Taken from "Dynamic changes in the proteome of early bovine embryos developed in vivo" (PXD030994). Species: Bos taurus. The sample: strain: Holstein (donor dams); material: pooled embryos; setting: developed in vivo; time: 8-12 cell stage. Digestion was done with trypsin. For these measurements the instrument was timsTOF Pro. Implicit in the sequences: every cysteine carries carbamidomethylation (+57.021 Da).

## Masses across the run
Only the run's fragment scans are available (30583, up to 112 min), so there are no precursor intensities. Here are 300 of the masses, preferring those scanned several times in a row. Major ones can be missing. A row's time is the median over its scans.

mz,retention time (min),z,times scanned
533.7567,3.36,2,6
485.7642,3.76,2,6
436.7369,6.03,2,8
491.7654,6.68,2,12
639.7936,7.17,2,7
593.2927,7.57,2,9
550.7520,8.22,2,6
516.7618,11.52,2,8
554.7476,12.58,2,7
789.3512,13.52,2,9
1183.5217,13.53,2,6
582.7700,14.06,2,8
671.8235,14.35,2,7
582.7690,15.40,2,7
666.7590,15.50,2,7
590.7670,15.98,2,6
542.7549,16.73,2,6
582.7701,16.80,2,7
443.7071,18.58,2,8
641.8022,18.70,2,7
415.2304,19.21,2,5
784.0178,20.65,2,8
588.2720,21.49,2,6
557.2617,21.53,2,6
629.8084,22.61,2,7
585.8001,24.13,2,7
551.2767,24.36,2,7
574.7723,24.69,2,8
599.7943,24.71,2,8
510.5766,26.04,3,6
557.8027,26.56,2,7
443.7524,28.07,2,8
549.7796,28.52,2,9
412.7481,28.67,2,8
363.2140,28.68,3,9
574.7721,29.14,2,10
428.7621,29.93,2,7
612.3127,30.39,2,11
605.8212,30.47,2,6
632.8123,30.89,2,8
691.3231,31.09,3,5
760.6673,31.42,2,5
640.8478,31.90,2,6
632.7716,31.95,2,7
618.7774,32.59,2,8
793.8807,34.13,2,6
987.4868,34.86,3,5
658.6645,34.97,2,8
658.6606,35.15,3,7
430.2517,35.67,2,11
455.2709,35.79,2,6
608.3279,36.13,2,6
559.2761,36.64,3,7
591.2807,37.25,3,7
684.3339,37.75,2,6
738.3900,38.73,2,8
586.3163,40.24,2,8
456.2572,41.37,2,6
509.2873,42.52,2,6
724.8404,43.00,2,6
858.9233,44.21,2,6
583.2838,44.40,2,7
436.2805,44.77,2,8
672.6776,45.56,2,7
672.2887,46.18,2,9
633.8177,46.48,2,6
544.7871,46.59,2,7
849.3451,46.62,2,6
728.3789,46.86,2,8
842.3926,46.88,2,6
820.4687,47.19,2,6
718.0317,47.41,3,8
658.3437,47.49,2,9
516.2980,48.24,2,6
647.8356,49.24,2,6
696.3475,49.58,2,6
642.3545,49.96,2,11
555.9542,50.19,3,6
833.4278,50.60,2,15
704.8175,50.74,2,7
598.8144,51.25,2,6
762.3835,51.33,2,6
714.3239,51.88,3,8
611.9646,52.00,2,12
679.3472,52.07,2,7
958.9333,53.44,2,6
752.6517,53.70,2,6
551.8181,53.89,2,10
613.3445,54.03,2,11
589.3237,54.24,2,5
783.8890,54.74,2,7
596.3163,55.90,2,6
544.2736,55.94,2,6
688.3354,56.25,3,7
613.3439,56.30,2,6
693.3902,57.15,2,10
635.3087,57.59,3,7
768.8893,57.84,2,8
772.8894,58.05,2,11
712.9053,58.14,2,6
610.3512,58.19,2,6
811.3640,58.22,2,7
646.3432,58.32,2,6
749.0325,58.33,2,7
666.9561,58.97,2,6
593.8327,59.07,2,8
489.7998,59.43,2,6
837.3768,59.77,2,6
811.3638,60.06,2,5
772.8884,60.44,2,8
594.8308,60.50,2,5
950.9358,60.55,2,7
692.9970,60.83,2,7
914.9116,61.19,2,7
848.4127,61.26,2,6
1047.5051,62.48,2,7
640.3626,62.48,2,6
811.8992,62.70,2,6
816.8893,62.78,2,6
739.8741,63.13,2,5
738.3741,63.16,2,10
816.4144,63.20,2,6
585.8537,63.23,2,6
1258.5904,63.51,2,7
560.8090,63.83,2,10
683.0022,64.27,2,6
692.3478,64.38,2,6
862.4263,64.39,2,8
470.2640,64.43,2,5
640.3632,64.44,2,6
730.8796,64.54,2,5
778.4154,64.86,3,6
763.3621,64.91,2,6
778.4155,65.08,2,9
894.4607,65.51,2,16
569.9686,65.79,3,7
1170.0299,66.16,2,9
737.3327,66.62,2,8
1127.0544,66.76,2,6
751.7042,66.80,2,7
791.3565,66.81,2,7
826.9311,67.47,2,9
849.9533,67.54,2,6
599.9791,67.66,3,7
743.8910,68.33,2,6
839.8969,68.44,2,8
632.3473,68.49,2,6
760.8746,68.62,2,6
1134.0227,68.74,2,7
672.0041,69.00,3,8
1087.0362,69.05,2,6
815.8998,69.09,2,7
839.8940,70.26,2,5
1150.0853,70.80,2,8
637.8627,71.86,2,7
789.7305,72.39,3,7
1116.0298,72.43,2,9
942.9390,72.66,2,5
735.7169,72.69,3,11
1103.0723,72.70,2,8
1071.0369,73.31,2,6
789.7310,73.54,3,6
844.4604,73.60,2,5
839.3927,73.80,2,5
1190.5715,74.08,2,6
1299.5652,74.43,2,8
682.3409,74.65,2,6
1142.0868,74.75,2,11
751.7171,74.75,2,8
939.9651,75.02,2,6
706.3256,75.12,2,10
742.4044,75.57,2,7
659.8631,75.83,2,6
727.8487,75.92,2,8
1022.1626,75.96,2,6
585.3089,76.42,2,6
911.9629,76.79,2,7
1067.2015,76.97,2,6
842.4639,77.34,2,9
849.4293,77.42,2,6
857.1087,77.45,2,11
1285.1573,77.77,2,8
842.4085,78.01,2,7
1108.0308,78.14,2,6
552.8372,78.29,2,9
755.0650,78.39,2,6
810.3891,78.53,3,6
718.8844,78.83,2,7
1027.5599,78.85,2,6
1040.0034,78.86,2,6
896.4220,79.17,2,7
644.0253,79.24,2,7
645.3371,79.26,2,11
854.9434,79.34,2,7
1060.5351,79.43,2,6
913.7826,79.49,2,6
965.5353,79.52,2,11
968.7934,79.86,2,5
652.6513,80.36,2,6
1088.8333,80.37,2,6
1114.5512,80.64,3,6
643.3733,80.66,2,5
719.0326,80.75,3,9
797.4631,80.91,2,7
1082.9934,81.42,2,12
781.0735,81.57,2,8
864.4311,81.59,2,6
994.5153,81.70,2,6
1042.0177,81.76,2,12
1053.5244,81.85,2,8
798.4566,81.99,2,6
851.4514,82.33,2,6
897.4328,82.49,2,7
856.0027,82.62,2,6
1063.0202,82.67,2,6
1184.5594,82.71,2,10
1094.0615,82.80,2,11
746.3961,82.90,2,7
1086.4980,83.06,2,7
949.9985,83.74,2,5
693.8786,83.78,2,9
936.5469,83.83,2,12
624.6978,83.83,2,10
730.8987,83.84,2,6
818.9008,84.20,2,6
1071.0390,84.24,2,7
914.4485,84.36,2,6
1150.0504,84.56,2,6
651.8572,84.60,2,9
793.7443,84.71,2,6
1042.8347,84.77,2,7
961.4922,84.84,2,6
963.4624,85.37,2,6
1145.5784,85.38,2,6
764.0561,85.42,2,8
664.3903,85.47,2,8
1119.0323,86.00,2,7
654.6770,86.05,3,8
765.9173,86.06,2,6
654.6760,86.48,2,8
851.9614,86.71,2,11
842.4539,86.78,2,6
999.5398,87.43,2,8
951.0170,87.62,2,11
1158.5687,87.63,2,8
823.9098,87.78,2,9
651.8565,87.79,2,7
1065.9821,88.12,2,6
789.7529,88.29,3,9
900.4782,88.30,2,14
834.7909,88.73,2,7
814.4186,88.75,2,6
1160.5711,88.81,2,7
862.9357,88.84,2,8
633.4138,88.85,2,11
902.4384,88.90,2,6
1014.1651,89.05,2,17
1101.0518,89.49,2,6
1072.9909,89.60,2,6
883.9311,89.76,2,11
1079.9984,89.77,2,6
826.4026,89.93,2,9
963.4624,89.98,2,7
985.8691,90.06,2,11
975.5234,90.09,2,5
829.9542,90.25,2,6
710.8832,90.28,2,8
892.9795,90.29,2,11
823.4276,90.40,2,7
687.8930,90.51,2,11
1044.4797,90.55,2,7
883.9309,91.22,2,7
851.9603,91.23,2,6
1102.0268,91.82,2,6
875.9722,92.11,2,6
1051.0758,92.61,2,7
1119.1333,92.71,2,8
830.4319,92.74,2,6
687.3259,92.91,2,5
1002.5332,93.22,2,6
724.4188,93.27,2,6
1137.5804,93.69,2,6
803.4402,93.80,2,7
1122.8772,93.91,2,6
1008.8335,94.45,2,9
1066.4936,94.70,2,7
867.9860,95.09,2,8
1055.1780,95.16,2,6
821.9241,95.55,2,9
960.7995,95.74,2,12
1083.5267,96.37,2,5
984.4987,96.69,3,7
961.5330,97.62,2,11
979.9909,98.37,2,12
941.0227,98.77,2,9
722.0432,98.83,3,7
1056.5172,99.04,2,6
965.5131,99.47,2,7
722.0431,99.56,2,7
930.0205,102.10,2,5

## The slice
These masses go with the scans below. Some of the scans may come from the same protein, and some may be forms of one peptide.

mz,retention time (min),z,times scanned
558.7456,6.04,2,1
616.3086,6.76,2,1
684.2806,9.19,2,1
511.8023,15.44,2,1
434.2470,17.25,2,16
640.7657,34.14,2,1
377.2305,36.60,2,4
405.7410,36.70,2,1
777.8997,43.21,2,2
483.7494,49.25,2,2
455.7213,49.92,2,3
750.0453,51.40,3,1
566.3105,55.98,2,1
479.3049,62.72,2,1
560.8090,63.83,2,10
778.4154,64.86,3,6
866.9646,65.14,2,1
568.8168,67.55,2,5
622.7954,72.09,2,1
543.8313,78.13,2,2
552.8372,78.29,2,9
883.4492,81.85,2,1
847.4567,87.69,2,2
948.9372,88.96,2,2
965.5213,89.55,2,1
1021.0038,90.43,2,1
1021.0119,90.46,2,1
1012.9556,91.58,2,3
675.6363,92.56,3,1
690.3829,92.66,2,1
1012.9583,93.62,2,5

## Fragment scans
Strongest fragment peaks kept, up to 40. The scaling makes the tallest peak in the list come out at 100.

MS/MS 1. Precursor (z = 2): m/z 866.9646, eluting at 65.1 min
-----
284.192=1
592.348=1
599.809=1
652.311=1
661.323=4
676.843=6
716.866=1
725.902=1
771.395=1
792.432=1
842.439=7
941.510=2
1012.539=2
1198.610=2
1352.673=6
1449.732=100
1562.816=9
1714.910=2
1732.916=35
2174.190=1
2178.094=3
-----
Candidates, best first:
* GILPPGGEAVATETHRK [99%]
Fragment matches: 771.395 [y6] | 842.439 [y7] | 941.510 [y8] | 1012.539 [y9] | 1198.610 [y11] | 599.809 [y11++] | 1352.673 [y13] | 676.843 [y13++] | 1449.732 [y14] | 1562.816 [y15] | 284.192 [b3] | 592.348 [b7] | 716.866 [y14-NH3++] | 1732.916 [precursor]

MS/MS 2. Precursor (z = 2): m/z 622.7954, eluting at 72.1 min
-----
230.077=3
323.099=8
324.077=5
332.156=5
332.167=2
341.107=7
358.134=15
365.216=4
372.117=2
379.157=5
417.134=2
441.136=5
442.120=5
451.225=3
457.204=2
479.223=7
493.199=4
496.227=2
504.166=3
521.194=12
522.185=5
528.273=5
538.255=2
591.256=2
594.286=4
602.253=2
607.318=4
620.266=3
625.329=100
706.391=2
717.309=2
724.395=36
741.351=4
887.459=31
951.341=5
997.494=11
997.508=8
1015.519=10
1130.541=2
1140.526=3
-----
Candidates, best first:
* NDQYVPYAFK [99%]
Fragment matches: 365.216 [y3] | 528.273 [y4] | 625.329 [y5] | 724.395 [y6] | 887.459 [y7] | 1015.519 [y8] | 1130.541 [y9] | 230.077 [b2] | 358.134 [b3] | 521.194 [b4] | 620.266 [b5] | 717.309 [b6] | 341.107 [b3-NH3] | 504.166 [b4-NH3] | 602.253 [b5-H2O] | 493.199 [a4] | 332.156 [int(PYA)] | 479.223 [int(PYAF)]

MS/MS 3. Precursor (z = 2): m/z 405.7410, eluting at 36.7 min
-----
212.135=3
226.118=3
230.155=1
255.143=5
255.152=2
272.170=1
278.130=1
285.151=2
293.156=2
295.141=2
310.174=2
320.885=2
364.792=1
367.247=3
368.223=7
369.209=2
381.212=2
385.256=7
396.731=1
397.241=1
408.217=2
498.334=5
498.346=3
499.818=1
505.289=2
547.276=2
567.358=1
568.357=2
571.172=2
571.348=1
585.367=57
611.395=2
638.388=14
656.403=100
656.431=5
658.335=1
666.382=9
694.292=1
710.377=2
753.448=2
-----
Candidates, best first:
* GPASILPR [99%]
Fragment matches: 272.170 [y2] | 385.256 [y3] | 498.334 [y4] | 585.367 [y5] | 656.403 [y6] | 753.448 [y7] | 226.118 [b3] | 255.143 [y2-NH3] | 368.223 [y3-NH3] | 567.358 [y5-H2O] | 638.388 [y6-H2O] | 295.141 [b4-H2O] | 408.217 [b5-H2O] | 396.731 [precursor-H2O++] | 369.209 [int(PASI)]

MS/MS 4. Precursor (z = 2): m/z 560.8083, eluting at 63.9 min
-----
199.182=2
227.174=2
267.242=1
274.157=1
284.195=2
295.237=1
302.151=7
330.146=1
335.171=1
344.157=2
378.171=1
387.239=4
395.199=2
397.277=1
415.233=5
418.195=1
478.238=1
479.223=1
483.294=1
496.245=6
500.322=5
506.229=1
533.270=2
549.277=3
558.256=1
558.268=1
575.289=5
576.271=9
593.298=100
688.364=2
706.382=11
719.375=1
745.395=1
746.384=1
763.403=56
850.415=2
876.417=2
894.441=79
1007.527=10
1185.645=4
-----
Candidates, best first:
* LLMGLPTYGR [99%]
Fragment matches: 395.199 [y3] | 496.245 [y4] | 593.298 [y5] | 706.382 [y6] | 763.403 [y7] | 894.441 [y8] | 1007.527 [y9] | 227.174 [b2] | 415.233 [b4] | 378.171 [y3-NH3] | 478.238 [y4-H2O] | 479.223 [y4-NH3] | 575.289 [y5-H2O] | 576.271 [y5-NH3] | 745.395 [y7-H2O] | 387.239 [a4] | 302.151 [int(LMG)]

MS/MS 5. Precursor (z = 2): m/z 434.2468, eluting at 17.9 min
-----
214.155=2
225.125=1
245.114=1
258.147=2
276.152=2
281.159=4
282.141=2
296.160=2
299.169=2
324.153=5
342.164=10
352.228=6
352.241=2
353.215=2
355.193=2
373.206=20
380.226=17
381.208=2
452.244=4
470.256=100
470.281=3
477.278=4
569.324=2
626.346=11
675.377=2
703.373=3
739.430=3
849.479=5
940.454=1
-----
Candidates, best first:
* QLGVPPEK [99%]
Fragment matches: 276.152 [y2] | 373.206 [y3] | 470.256 [y4] | 569.324 [y5] | 626.346 [y6] | 739.430 [y7] | 299.169 [b3] | 355.193 [y3-H2O] | 452.244 [y4-H2O] | 281.159 [b3-H2O] | 282.141 [b3-NH3] | 380.226 [b4-H2O] | 381.208 [b4-NH3] | 477.278 [b5-H2O] | 703.373 [b7-H2O] | 214.155 [a2] | 324.153 [int(PPE)]

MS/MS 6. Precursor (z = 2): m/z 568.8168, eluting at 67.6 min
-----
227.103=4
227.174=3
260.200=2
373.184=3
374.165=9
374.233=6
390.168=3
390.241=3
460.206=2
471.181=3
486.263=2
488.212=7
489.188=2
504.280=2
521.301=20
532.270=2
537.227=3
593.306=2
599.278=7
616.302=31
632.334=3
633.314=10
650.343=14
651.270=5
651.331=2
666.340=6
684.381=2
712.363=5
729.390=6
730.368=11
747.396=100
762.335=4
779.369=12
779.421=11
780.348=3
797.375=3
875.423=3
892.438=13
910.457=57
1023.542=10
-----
Candidates, best first:
* ILYPEFNKL [99%]
Fragment matches: 260.200 [y2] | 374.233 [y3] | 521.301 [y4] | 650.343 [y5] | 747.396 [y6] | 910.457 [y7] | 1023.542 [y8] | 227.174 [b2] | 390.241 [b3] | 504.280 [y4-NH3] | 632.334 [y5-H2O] | 633.314 [y5-NH3] | 729.390 [y6-H2O] | 730.368 [y6-NH3] | 892.438 [y7-H2O] | 374.165 [int(PEF)] | 488.212 [int(PEFN)] | 537.227 [int(YPEF)] | 616.302 [int(PEFNK)]

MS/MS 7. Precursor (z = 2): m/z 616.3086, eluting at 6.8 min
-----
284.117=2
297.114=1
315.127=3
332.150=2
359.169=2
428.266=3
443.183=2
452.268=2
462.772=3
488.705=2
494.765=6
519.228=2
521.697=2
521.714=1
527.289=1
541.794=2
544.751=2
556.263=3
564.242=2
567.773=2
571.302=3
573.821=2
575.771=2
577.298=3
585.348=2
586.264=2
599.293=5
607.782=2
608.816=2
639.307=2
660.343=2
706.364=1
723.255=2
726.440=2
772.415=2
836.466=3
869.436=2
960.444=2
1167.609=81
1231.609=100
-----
Candidates, best first:
* NEAQLTM[Oxidation]RPR [90%]
Fragment matches: 428.266 [y3] | 494.765 [y8++] | 315.127 [b3] | 443.183 [b4] | 556.263 [b5] | 960.444 [b8] | 772.415 [y6-NH3] | 297.114 [b3-H2O] | 639.307 [b6-H2O] | 1231.609 [precursor]

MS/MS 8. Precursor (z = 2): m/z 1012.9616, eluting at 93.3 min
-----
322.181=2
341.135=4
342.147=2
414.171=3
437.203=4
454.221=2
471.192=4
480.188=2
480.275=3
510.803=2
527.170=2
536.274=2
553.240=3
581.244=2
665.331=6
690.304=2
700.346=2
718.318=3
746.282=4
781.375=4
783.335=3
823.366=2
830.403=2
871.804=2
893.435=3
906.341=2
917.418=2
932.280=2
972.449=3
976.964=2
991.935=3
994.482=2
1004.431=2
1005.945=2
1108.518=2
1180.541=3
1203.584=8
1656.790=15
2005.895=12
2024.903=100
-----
Candidates, best first:
* EHFGGAM[Oxidation]VWTLDLDDFR [90%]
Fragment matches: 322.181 [y2] | 437.203 [y3] | 665.331 [y5] | 893.435 [y7] | 994.482 [y8] | 1180.541 [y9] | 414.171 [b3] | 471.192 [b4] | 746.282 [b7] | 581.244 [b6-H2O] | 1004.431 [precursor-NH3++]

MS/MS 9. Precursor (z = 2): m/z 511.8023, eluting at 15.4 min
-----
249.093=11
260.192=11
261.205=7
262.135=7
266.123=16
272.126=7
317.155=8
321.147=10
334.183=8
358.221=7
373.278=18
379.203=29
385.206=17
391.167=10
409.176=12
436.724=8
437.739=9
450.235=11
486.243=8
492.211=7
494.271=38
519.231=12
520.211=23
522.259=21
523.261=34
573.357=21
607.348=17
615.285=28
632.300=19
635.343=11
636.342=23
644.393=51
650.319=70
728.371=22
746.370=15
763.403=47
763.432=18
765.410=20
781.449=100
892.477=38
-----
Candidates, best first:
* LQHAAELIK [99%]
Fragment matches: 260.192 [y2] | 373.278 [y3] | 573.357 [y5] | 644.393 [y6] | 781.449 [y7] | 379.203 [b3] | 450.235 [b4] | 650.319 [b6] | 763.403 [b7] | 763.432 [y7-H2O] | 892.477 [y8-NH3] | 632.300 [b6-H2O] | 317.155 [b6-NH3++] | 746.370 [b7-NH3] | 266.123 [int(QH)] | 385.206 [int(AAEL)]

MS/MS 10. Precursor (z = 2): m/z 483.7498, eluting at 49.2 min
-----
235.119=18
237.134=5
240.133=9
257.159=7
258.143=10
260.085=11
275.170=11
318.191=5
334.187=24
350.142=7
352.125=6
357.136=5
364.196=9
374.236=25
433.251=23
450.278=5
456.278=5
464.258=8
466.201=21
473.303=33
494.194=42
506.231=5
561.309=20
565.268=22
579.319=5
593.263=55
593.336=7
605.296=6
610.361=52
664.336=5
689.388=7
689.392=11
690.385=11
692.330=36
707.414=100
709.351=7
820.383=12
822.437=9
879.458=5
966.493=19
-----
Candidates, best first:
* SGDPHVVQK [99%]
Fragment matches: 275.170 [y2] | 374.236 [y3] | 473.303 [y4] | 610.361 [y5] | 707.414 [y6] | 822.437 [y7] | 879.458 [y8] | 260.085 [b3] | 357.136 [b4] | 494.194 [b5] | 593.263 [b6] | 692.330 [b7] | 820.383 [b8] | 257.159 [y2-H2O] | 258.143 [y2-NH3] | 456.278 [y4-NH3] | 593.336 [y5-NH3] | 690.385 [y6-NH3] | 466.201 [a5] | 565.268 [a6] | 664.336 [a7] | 966.493 [precursor] | 235.119 [int(PH)] | 237.134 [int(HV)] | 334.187 [int(PHV)] | 350.142 [int(DPH)] | 433.251 [int(PHVV)] | 464.258 [int(HVVQ)] | 561.309 [int(PHVVQ)]

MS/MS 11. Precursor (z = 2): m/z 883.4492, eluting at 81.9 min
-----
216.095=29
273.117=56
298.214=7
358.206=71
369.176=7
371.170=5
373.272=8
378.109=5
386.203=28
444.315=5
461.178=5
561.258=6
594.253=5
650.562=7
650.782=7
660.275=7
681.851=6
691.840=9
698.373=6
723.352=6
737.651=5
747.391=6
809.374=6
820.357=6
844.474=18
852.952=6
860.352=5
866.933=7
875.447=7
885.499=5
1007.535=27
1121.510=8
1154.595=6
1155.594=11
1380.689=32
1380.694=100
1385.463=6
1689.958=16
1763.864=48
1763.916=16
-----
Candidates, best first:
* SQGIPEFYGDDIALLK [90%]
Fragment matches: 373.272 [y3] | 444.315 [y4] | 844.474 [y8] | 1007.535 [y9] | 1154.595 [y10] | 1380.694 [y12] | 747.391 [y13++] | 216.095 [b2] | 273.117 [b3] | 386.203 [b4] | 681.851 [y12-H2O++] | 369.176 [b4-NH3] | 358.206 [a4] | 594.253 [int(PEFYG)]

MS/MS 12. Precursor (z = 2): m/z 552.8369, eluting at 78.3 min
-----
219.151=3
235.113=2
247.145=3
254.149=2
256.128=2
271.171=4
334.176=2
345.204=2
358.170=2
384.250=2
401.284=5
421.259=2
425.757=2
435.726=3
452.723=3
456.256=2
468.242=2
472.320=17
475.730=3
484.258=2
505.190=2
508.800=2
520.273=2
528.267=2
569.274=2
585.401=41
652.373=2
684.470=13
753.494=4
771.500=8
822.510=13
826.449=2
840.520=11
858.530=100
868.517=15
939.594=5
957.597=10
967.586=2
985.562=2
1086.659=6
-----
Candidates, best first:
* FVSSVIALLR [99%]
Fragment matches: 401.284 [y3] | 472.320 [y4] | 585.401 [y5] | 684.470 [y6] | 771.500 [y7] | 858.530 [y8] | 957.597 [y9] | 247.145 [b2] | 334.176 [b3] | 520.273 [b5] | 271.171 [y2-NH3] | 753.494 [y7-H2O] | 840.520 [y8-H2O] | 421.259 [y8-NH3++] | 939.594 [y9-H2O] | 219.151 [a2]

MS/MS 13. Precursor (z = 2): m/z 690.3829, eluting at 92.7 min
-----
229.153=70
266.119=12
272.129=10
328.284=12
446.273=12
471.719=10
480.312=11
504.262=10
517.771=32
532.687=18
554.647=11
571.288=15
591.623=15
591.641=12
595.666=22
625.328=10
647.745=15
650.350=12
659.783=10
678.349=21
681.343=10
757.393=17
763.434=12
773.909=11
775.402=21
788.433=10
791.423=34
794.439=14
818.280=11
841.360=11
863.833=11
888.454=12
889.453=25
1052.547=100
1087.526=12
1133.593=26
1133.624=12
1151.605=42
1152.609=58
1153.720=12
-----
Candidates, best first:
* QHLEGILNFVPL [90%]
Fragment matches: 229.153 [y2] | 678.349 [b6] | 1052.547 [b9] | 1151.605 [b10] | 888.454 [b8-NH3] | 517.771 [b9-H2O++] | 1133.624 [b10-H2O] | 1152.609 [b10 isotope]

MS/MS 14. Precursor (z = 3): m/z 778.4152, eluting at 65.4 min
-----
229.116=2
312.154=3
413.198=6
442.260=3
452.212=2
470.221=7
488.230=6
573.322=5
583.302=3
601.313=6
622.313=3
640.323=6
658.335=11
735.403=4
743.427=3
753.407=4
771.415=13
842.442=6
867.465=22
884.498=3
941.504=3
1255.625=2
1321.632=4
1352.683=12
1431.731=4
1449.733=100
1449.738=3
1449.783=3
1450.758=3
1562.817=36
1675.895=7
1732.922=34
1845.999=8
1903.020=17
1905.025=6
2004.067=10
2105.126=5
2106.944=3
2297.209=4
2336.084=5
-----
Against scan 1, the neutral mass is about 600.31 Da heavier. Recurring here: scan 1's y7, y8, y13 and y14. Shifted by that mass: scan 1's b3 to 884.498 (b9 here).
Candidates, best first:
* DLTTGLGILPPGGEAVATETHRK [99%]
Fragment matches: 842.442 [y7] | 941.504 [y8] | 1255.625 [y12] | 1352.683 [y13] | 1449.738 [y14] | 1675.895 [y16] | 1732.922 [y17] | 1845.999 [y18] | 1903.020 [y19] | 2004.067 [y20] | 2105.126 [y21] | 229.116 [b2] | 488.230 [b5] | 601.313 [b6] | 658.335 [b7] | 771.415 [b8] | 884.498 [b9] | 1562.817 [b17] | 1431.731 [y14-H2O] | 312.154 [b3-H2O] | 413.198 [b4-H2O] | 470.221 [b5-H2O] | 583.302 [b6-H2O] | 640.323 [b7-H2O] | 753.407 [b8-H2O] | 573.322 [a6] | 743.427 [a8]

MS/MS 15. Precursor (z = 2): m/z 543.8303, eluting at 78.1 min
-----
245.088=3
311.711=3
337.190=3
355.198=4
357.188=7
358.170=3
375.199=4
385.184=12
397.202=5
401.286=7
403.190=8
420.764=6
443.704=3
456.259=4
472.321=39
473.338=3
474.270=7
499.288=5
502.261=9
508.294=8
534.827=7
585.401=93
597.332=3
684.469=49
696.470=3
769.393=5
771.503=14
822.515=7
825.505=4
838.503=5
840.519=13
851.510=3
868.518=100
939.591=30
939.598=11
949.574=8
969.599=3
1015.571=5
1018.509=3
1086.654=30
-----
Relative to scan 12, this peptide measures about 18.01 Da lighter. Recurring here: scan 12's y3, y4, y5, y6 and y7. Moved by the same mass: scan 12's b5 to 502.261, y8 to 840.519, y9 to 939.598.
Candidates, best first:
* FVS[Dehydrated]SVIALLR [90%]
Fragment matches: 401.286 [y3] | 472.321 [y4] | 585.401 [y5] | 684.469 [y6] | 771.503 [y7] | 840.519 [y8] | 420.764 [y8++] | 939.598 [y9] | 403.190 [b4] | 502.261 [b5] | 822.515 [y8-H2O] | 385.184 [b4-H2O] | 597.332 [b6-H2O] | 375.199 [a4] | 474.270 [a5] | 534.827 [precursor-H2O++] | 1086.654 [precursor]

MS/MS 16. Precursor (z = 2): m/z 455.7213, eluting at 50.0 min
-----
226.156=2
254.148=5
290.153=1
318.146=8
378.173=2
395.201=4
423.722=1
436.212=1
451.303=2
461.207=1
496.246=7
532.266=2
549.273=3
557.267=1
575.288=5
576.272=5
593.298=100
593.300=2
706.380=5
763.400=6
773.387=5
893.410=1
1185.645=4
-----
Relative to scan 4, the neutral mass is about 210.17 Da lighter. Shared peaks include scan 4's y3, y4, y5, y6 and y7.
Candidates, best first:
* M[Oxidation]GLPTYGR [99%]
Fragment matches: 395.201 [y3] | 496.246 [y4] | 593.300 [y5] | 706.380 [y6] | 763.400 [y7] | 318.146 [b3] | 378.173 [y3-NH3] | 575.288 [y5-H2O] | 576.272 [y5-NH3] | 254.148 [b3-CH4SO] | 290.153 [a3] | 423.722 [precursor-CH4SO++]

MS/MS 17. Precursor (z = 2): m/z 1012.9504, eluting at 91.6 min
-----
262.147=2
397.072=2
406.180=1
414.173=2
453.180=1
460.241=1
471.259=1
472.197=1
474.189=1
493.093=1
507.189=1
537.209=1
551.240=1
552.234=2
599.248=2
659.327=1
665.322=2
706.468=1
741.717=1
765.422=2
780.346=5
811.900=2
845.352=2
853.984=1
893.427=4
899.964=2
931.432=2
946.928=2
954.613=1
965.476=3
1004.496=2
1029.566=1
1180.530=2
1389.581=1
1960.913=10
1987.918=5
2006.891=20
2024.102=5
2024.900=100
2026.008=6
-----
Same precursor as scan 8, but 2 min earlier. Recurring here: that scan's b3, y5 and y7.
Candidates, best first:
* EHFGGAM[Oxidation]VWTLDLDDFR [90%]
Fragment matches: 552.234 [y4] | 665.322 [y5] | 780.346 [y6] | 893.427 [y7] | 414.173 [b3] | 599.248 [b6] | 845.352 [b8] | 453.180 [b4-H2O] | 2024.900 [precursor]

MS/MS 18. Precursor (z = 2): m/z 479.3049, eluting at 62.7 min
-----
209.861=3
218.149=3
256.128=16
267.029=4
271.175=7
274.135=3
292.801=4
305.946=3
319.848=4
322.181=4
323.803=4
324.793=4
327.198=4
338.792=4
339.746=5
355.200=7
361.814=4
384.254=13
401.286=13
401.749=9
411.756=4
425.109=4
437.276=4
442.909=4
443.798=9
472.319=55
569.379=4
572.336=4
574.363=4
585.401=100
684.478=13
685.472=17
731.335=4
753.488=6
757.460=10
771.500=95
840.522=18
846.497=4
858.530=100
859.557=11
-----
Against scan 12, the neutral mass is about 147.06 Da lighter. Recurring here: that scan's y3, y4, y5, y7 and y8.
Candidates, best first:
* VSSVIALLR [99%]
Fragment matches: 401.286 [y3] | 472.319 [y4] | 585.401 [y5] | 771.500 [y7] | 858.530 [y8] | 274.135 [b3] | 271.175 [y2-NH3] | 384.254 [y3-NH3] | 753.488 [y7-H2O] | 840.522 [y8-H2O] | 256.128 [b3-H2O]

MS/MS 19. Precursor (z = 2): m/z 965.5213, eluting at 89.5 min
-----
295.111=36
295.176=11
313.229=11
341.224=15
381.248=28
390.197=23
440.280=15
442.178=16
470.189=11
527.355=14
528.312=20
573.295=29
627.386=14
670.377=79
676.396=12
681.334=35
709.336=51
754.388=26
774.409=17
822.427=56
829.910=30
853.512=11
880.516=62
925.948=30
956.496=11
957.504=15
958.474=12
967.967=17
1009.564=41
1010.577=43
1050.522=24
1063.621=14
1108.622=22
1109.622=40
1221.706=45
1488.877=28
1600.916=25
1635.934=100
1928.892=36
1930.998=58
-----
Candidates, best first:
* FM[Oxidation]FPAVIVEPIPVGQAAK [90%]
Fragment matches: 670.377 [y7] | 880.516 [y9] | 1009.564 [y10] | 1108.622 [y11] | 1221.706 [y12] | 1488.877 [y15] | 1635.934 [y16] | 295.111 [b2] | 442.178 [b3] | 709.336 [b6] | 822.427 [b7] | 1050.522 [b9] | 681.334 [a6] | 381.248 [int(PAVI)]

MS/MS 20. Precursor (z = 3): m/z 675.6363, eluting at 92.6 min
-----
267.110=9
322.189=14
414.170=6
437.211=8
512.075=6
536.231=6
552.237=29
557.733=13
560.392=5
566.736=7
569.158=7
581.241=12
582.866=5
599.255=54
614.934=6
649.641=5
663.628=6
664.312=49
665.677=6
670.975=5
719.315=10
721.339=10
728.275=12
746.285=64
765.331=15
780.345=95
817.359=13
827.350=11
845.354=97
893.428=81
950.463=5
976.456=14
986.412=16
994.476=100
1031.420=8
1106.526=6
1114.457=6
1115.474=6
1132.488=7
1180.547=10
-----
Same neutral mass as scan 17, at another charge. The peaks in common include scan 17's b3, b6, b8, y4, y6 and y7.
Candidates, best first:
* EHFGGAM[Oxidation]VWTLDLDDFR [99%]
Fragment matches: 322.189 [y2] | 437.211 [y3] | 552.237 [y4] | 780.345 [y6] | 893.428 [y7] | 994.476 [y8] | 1180.547 [y9] | 267.110 [b2] | 414.170 [b3] | 599.255 [b6] | 746.285 [b7] | 845.354 [b8] | 1031.420 [b9] | 1132.488 [b10] | 566.736 [b10++] | 976.456 [y8-H2O] | 581.241 [b6-H2O] | 728.275 [b7-H2O] | 827.350 [b8-H2O] | 1114.457 [b10-H2O] | 557.733 [b10-H2O++] | 817.359 [a8]

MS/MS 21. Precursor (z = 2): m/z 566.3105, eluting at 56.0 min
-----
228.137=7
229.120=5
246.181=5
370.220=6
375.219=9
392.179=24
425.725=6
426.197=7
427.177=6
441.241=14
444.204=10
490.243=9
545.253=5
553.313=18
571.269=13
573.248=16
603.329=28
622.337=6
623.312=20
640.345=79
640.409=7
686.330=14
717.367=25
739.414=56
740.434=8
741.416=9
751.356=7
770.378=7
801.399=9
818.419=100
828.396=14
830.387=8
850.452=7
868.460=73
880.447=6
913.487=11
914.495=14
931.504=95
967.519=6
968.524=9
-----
Candidates, best first:
* SLLTNLDEVK [99%]
Fragment matches: 246.181 [y2] | 375.219 [y3] | 490.243 [y4] | 603.329 [y5] | 717.367 [y6] | 818.419 [y7] | 931.504 [y8] | 801.399 [y7-NH3] | 913.487 [y8-H2O] | 967.519 [b9-H2O] | 444.204 [int(TNLD)]

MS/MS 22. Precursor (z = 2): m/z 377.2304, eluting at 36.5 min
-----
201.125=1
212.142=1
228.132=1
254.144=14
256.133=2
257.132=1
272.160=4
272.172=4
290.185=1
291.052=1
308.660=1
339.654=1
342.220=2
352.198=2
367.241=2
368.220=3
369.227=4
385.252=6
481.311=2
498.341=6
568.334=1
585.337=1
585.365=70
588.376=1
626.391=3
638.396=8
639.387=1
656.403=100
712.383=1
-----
Compared with scan 3, the neutral mass is about 57.02 Da lighter. Recurring here: scan 3's y2, y3, y4, y5 and y6.
Candidates, best first:
* PASILPR [99%]
Fragment matches: 272.172 [y2] | 385.252 [y3] | 498.341 [y4] | 585.365 [y5] | 656.403 [y6] | 256.133 [b3] | 367.241 [y3-H2O] | 481.311 [y4-NH3] | 568.334 [y5-NH3] | 638.396 [y6-H2O] | 639.387 [y6-NH3] | 228.132 [a3] | 272.160 [int(ASI)]

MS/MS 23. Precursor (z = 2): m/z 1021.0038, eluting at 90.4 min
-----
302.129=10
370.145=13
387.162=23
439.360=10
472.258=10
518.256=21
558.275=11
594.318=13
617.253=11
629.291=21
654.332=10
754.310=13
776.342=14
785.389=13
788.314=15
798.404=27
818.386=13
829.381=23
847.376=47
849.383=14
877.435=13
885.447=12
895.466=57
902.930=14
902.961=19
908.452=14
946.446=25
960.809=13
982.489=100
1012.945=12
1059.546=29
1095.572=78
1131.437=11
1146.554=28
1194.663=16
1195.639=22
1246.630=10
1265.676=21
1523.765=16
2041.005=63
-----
Candidates, best first:
* EFQIEEAVISPGFNVFSK [90%]
Fragment matches: 594.318 [y5] | 798.404 [y7] | 895.466 [y8] | 982.489 [y9] | 1095.572 [y10] | 1194.663 [y11] | 1265.676 [y12] | 1523.765 [y14] | 518.256 [b4] | 776.342 [b6] | 847.376 [b7] | 946.446 [b8] | 1059.546 [b9] | 1146.554 [b10] | 877.435 [y8-H2O] | 387.162 [b3-H2O] | 629.291 [b5-H2O] | 829.381 [b7-H2O] | 2041.005 [precursor]

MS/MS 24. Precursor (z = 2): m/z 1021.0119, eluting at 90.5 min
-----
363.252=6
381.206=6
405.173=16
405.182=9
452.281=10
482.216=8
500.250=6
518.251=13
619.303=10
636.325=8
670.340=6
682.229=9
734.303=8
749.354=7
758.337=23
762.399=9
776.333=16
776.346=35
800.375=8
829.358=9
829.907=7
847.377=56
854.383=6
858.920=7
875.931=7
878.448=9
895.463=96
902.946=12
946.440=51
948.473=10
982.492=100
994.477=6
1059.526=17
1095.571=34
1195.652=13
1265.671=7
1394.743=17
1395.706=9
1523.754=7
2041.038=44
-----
Same precursor as scan 23 and at about the same time. The peaks in common include scan 23's b7, b8, b9, y8, y9, y10, y12 and y14.
Candidates, best first:
* EFQIEEAVISPGFNVFSK [90%]
Fragment matches: 381.206 [y3] | 895.463 [y8] | 982.492 [y9] | 1095.571 [y10] | 1265.671 [y12] | 1394.743 [y13] | 1523.754 [y14] | 762.399 [y14++] | 405.173 [b3] | 518.251 [b4] | 776.346 [b6] | 847.377 [b7] | 946.440 [b8] | 1059.526 [b9] | 878.448 [y8-NH3] | 500.250 [b4-H2O] | 758.337 [b6-H2O] | 829.358 [b7-H2O]

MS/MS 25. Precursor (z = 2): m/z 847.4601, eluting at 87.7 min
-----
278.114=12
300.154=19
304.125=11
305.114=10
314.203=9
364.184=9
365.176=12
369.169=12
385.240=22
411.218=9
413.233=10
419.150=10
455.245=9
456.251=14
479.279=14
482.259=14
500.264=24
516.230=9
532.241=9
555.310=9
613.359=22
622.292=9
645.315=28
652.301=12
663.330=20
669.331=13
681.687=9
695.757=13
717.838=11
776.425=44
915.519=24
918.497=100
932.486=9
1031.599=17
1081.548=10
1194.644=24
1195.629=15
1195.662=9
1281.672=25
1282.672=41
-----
Candidates, best first:
* ADLISYLAAYNAAPLK [90%]
Fragment matches: 613.359 [y6] | 1031.599 [y10] | 1194.644 [y11] | 1281.672 [y12] | 300.154 [b3] | 413.233 [b4] | 500.264 [b5] | 663.330 [b6] | 776.425 [b7] | 918.497 [b9] | 1081.548 [b10] | 482.259 [b5-H2O] | 645.315 [b6-H2O] | 385.240 [a4] | 314.203 [int(LIS)] | 364.184 [int(ISY)]

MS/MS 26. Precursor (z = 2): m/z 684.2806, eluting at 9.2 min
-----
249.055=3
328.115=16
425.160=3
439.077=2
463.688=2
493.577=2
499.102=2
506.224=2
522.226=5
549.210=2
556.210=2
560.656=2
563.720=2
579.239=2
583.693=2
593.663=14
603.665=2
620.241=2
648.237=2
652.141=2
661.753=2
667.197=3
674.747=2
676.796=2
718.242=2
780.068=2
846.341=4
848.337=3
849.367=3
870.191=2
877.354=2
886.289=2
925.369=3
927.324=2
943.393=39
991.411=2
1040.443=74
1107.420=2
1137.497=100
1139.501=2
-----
Candidates, best first:
* DDPPPPEDDENK [99%]
Fragment matches: 620.241 [y5] | 846.341 [y7] | 943.393 [y8] | 1040.443 [y9] | 1137.497 [y10] | 328.115 [b3] | 425.160 [b4] | 522.226 [b5] | 1107.420 [b10] | 925.369 [y8-H2O] | 463.688 [y8-NH3++]

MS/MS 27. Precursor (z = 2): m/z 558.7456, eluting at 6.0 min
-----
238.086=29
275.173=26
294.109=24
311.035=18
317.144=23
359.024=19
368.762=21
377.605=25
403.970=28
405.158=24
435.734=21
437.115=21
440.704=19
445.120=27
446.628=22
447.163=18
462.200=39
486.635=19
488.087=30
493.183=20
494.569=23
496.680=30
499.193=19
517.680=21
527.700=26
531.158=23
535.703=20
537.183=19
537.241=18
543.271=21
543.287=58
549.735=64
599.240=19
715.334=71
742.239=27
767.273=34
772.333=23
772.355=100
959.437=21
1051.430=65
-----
Candidates, best first:
* TGGEGGDGPDVR [90%]
Fragment matches: 543.287 [y5] | 715.334 [y7] | 772.355 [y8] | 549.735 [precursor-H2O++]

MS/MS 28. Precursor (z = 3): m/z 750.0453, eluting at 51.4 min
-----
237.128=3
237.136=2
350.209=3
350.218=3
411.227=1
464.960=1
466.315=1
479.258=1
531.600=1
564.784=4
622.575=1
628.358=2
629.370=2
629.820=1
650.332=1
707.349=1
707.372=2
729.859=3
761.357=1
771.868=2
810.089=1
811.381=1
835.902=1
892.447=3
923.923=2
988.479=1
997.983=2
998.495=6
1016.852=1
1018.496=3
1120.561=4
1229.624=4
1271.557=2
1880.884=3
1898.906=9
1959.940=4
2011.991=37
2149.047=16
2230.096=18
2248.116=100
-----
Candidates, best first:
* VHLDIQVGEHTNNYPEIAAK [99%]
Fragment matches: 628.358 [y6] | 1120.561 [y10] | 771.868 [y14++] | 835.902 [y15++] | 892.447 [y16++] | 1898.906 [y17] | 2011.991 [y18] | 2149.047 [y19] | 237.136 [b2] | 350.218 [b3] | 564.784 [b10++] | 1229.624 [b11] | 923.923 [b16++] | 1959.940 [b17] | 1880.884 [y17-H2O] | 997.983 [y18-NH3++] | 2248.116 [precursor] | 479.258 [int(HLDI)]

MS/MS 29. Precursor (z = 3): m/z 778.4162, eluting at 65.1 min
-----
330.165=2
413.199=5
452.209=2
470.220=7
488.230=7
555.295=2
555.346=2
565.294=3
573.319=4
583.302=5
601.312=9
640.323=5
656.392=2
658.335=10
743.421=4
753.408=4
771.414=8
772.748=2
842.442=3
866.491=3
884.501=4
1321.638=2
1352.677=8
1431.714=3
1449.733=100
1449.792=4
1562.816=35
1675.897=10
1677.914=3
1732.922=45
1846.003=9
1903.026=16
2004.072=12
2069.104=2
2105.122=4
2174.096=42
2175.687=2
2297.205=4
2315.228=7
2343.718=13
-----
The same precursor as scan 14 and at about the same time. The peaks in common include scan 14's y13, y14, y16, y17, y18, y19, y20 and y21.
Candidates, best first:
* DLTTGLGILPPGGEAVATETHRK [99%]
Fragment matches: 842.442 [y7] | 1352.677 [y13] | 1449.733 [y14] | 1675.897 [y16] | 1732.922 [y17] | 1846.003 [y18] | 1903.026 [y19] | 2004.072 [y20] | 2105.122 [y21] | 330.165 [b3] | 488.230 [b5] | 601.312 [b6] | 658.335 [b7] | 771.414 [b8] | 884.501 [b9] | 1562.816 [b17] | 1431.714 [y14-H2O] | 413.199 [b4-H2O] | 470.220 [b5-H2O] | 583.302 [b6-H2O] | 640.323 [b7-H2O] | 753.408 [b8-H2O] | 866.491 [b9-H2O] | 573.319 [a6] | 743.421 [a8]

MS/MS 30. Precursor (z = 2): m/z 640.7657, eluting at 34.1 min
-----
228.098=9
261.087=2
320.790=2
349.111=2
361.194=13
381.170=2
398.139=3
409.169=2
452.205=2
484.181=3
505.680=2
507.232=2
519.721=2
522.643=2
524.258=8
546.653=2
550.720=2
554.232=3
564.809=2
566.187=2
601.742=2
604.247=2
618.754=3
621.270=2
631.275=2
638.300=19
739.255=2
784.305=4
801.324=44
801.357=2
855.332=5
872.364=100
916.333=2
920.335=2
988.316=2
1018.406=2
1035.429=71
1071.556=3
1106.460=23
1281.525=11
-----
Candidates, best first:
* SSAYAM[Dioxidation]NYWR [90%]
Fragment matches: 361.194 [y2] | 524.258 [y3] | 638.300 [y4] | 801.324 [y5] | 872.364 [y6] | 1035.429 [y7] | 1106.460 [y8] | 409.169 [b4] | 920.335 [b8] | 507.232 [y3-NH3] | 621.270 [y4-NH3] | 784.305 [y5-NH3] | 855.332 [y6-NH3] | 1018.406 [y7-NH3] | 228.098 [b3-H2O] | 739.255 [b7-H2O]

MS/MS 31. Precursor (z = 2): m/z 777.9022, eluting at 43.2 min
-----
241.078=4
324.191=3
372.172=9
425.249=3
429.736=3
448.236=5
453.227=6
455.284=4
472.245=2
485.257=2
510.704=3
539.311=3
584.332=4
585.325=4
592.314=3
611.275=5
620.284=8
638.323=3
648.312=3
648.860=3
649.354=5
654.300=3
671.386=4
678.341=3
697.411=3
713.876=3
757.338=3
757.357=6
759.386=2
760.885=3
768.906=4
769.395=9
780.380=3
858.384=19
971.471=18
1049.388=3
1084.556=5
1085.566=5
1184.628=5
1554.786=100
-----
Candidates, best first:
* EEIVLLTHGDSVDK [99%]
Fragment matches: 448.236 [y4] | 620.284 [y6] | 757.338 [y7] | 858.384 [y8] | 971.471 [y9] | 1084.556 [y10] | 592.314 [y11++] | 648.860 [y12++] | 372.172 [b3] | 584.332 [b5] | 697.411 [b6] | 241.078 [b2-H2O] | 453.227 [b4-H2O] | 638.323 [b12-H2O++] | 768.906 [precursor-H2O++] | 769.395 [precursor-NH3++] | 1554.786 [precursor] | 455.284 [int(EIVL)] | 1085.566 [y10 isotope]

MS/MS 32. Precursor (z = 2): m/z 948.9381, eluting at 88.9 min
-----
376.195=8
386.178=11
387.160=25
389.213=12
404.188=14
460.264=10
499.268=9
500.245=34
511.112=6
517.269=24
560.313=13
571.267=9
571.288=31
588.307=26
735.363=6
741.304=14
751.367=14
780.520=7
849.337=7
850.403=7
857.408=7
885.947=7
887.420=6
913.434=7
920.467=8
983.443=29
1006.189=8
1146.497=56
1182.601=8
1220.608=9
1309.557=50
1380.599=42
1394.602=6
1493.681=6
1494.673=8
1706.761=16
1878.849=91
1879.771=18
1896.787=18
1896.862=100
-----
Candidates, best first:
* QAGFLAYYEICCFVR [90%]
Fragment matches: 741.304 [y5] | 983.443 [y7] | 1146.497 [y8] | 1309.557 [y9] | 1380.599 [y10] | 1493.681 [y11] | 404.188 [b4] | 517.269 [b5] | 588.307 [b6] | 751.367 [b7] | 386.178 [b4-H2O] | 387.160 [b4-NH3] | 499.268 [b5-H2O] | 500.245 [b5-NH3] | 571.288 [b6-NH3] | 376.195 [a4] | 560.313 [a6] | 1896.862 [precursor] | 389.213 [int(AGFL)] | 1494.673 [y11 isotope]

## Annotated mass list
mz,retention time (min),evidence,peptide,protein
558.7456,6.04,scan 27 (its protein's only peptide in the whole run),TGGEGGDGPDVR,GAGE domain-containing protein (A0AAA9SJU1) (rests on one peptide)
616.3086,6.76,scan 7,NEAQLTM[Oxidation]RPR,OVGP1
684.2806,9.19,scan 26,DDPPPPEDDENK,SKP1
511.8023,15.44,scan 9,LQHAAELIK,PDCD6IP
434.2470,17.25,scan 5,QLGVPPEK,OVGP1
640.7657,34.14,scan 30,SSAYAM[Dioxidation]NYWR,OVGP1
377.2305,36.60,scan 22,PASILPR,OVGP1
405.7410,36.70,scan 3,GPASILPR,OVGP1
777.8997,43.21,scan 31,EEIVLLTHGDSVDK,GMPS
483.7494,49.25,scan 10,SGDPHVVQK,OVGP1
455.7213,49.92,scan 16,M[Oxidation]GLPTYGR,OVGP1
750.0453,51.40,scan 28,VHLDIQVGEHTNNYPEIAAK,TMED4
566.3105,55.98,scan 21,SLLTNLDEVK,PDCD6IP
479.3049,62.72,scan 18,VSSVIALLR,OVGP1
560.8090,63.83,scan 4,LLMGLPTYGR,OVGP1
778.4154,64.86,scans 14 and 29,DLTTGLGILPPGGEAVATETHRK,OVGP1
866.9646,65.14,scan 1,GILPPGGEAVATETHRK,OVGP1
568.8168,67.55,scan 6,ILYPEFNKL,OVGP1
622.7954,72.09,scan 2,NDQYVPYAFK,OVGP1
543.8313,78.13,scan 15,FVS[Dehydrated]SVIALLR,OVGP1
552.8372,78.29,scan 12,FVSSVIALLR,OVGP1
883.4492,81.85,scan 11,SQGIPEFYGDDIALLK,C2
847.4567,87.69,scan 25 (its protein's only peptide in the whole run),ADLISYLAAYNAAPLK,TDP1 (rests on one peptide)
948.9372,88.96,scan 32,QAGFLAYYEICCFVR,OVGP1
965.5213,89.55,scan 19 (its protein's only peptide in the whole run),FM[Oxidation]FPAVIVEPIPVGQAAK,NME5 (rests on one peptide)
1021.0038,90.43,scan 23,EFQIEEAVISPGFNVFSK,C2
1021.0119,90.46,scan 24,EFQIEEAVISPGFNVFSK,C2
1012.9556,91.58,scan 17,EHFGGAM[Oxidation]VWTLDLDDFR,OVGP1
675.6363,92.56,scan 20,EHFGGAM[Oxidation]VWTLDLDDFR,OVGP1
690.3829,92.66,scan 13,QHLEGILNFVPL,C2
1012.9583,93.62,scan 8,EHFGGAM[Oxidation]VWTLDLDDFR,OVGP1

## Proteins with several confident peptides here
- Scans 1, 2, 3, 4, 5, 6, 7, 8, 10, 12, 14, 15, 16, 17, 18, 20, 22, 29, 30 and 32: 16 peptides of Oviduct-specific glycoprotein (OVGP1, Q28042). These scans cover residues 34-41, 73-81, 117-126, 166-175, 183-191, 235-262, 290-304, 312-321, 344-360 and 413-435 of its 537 residues.
- Scans 9 and 21: 2 peptides of Programmed cell death 6-interacting protein (PDCD6IP, E1BKM4). These scans cover residues 282-290 and 559-568 of its 880 residues.
- Scans 11, 13, 23 and 24: 3 peptides of Complement C2 (C2, Q3SYW2). These scans cover residues 533-550, 552-567 and 739-750 of its 750 residues.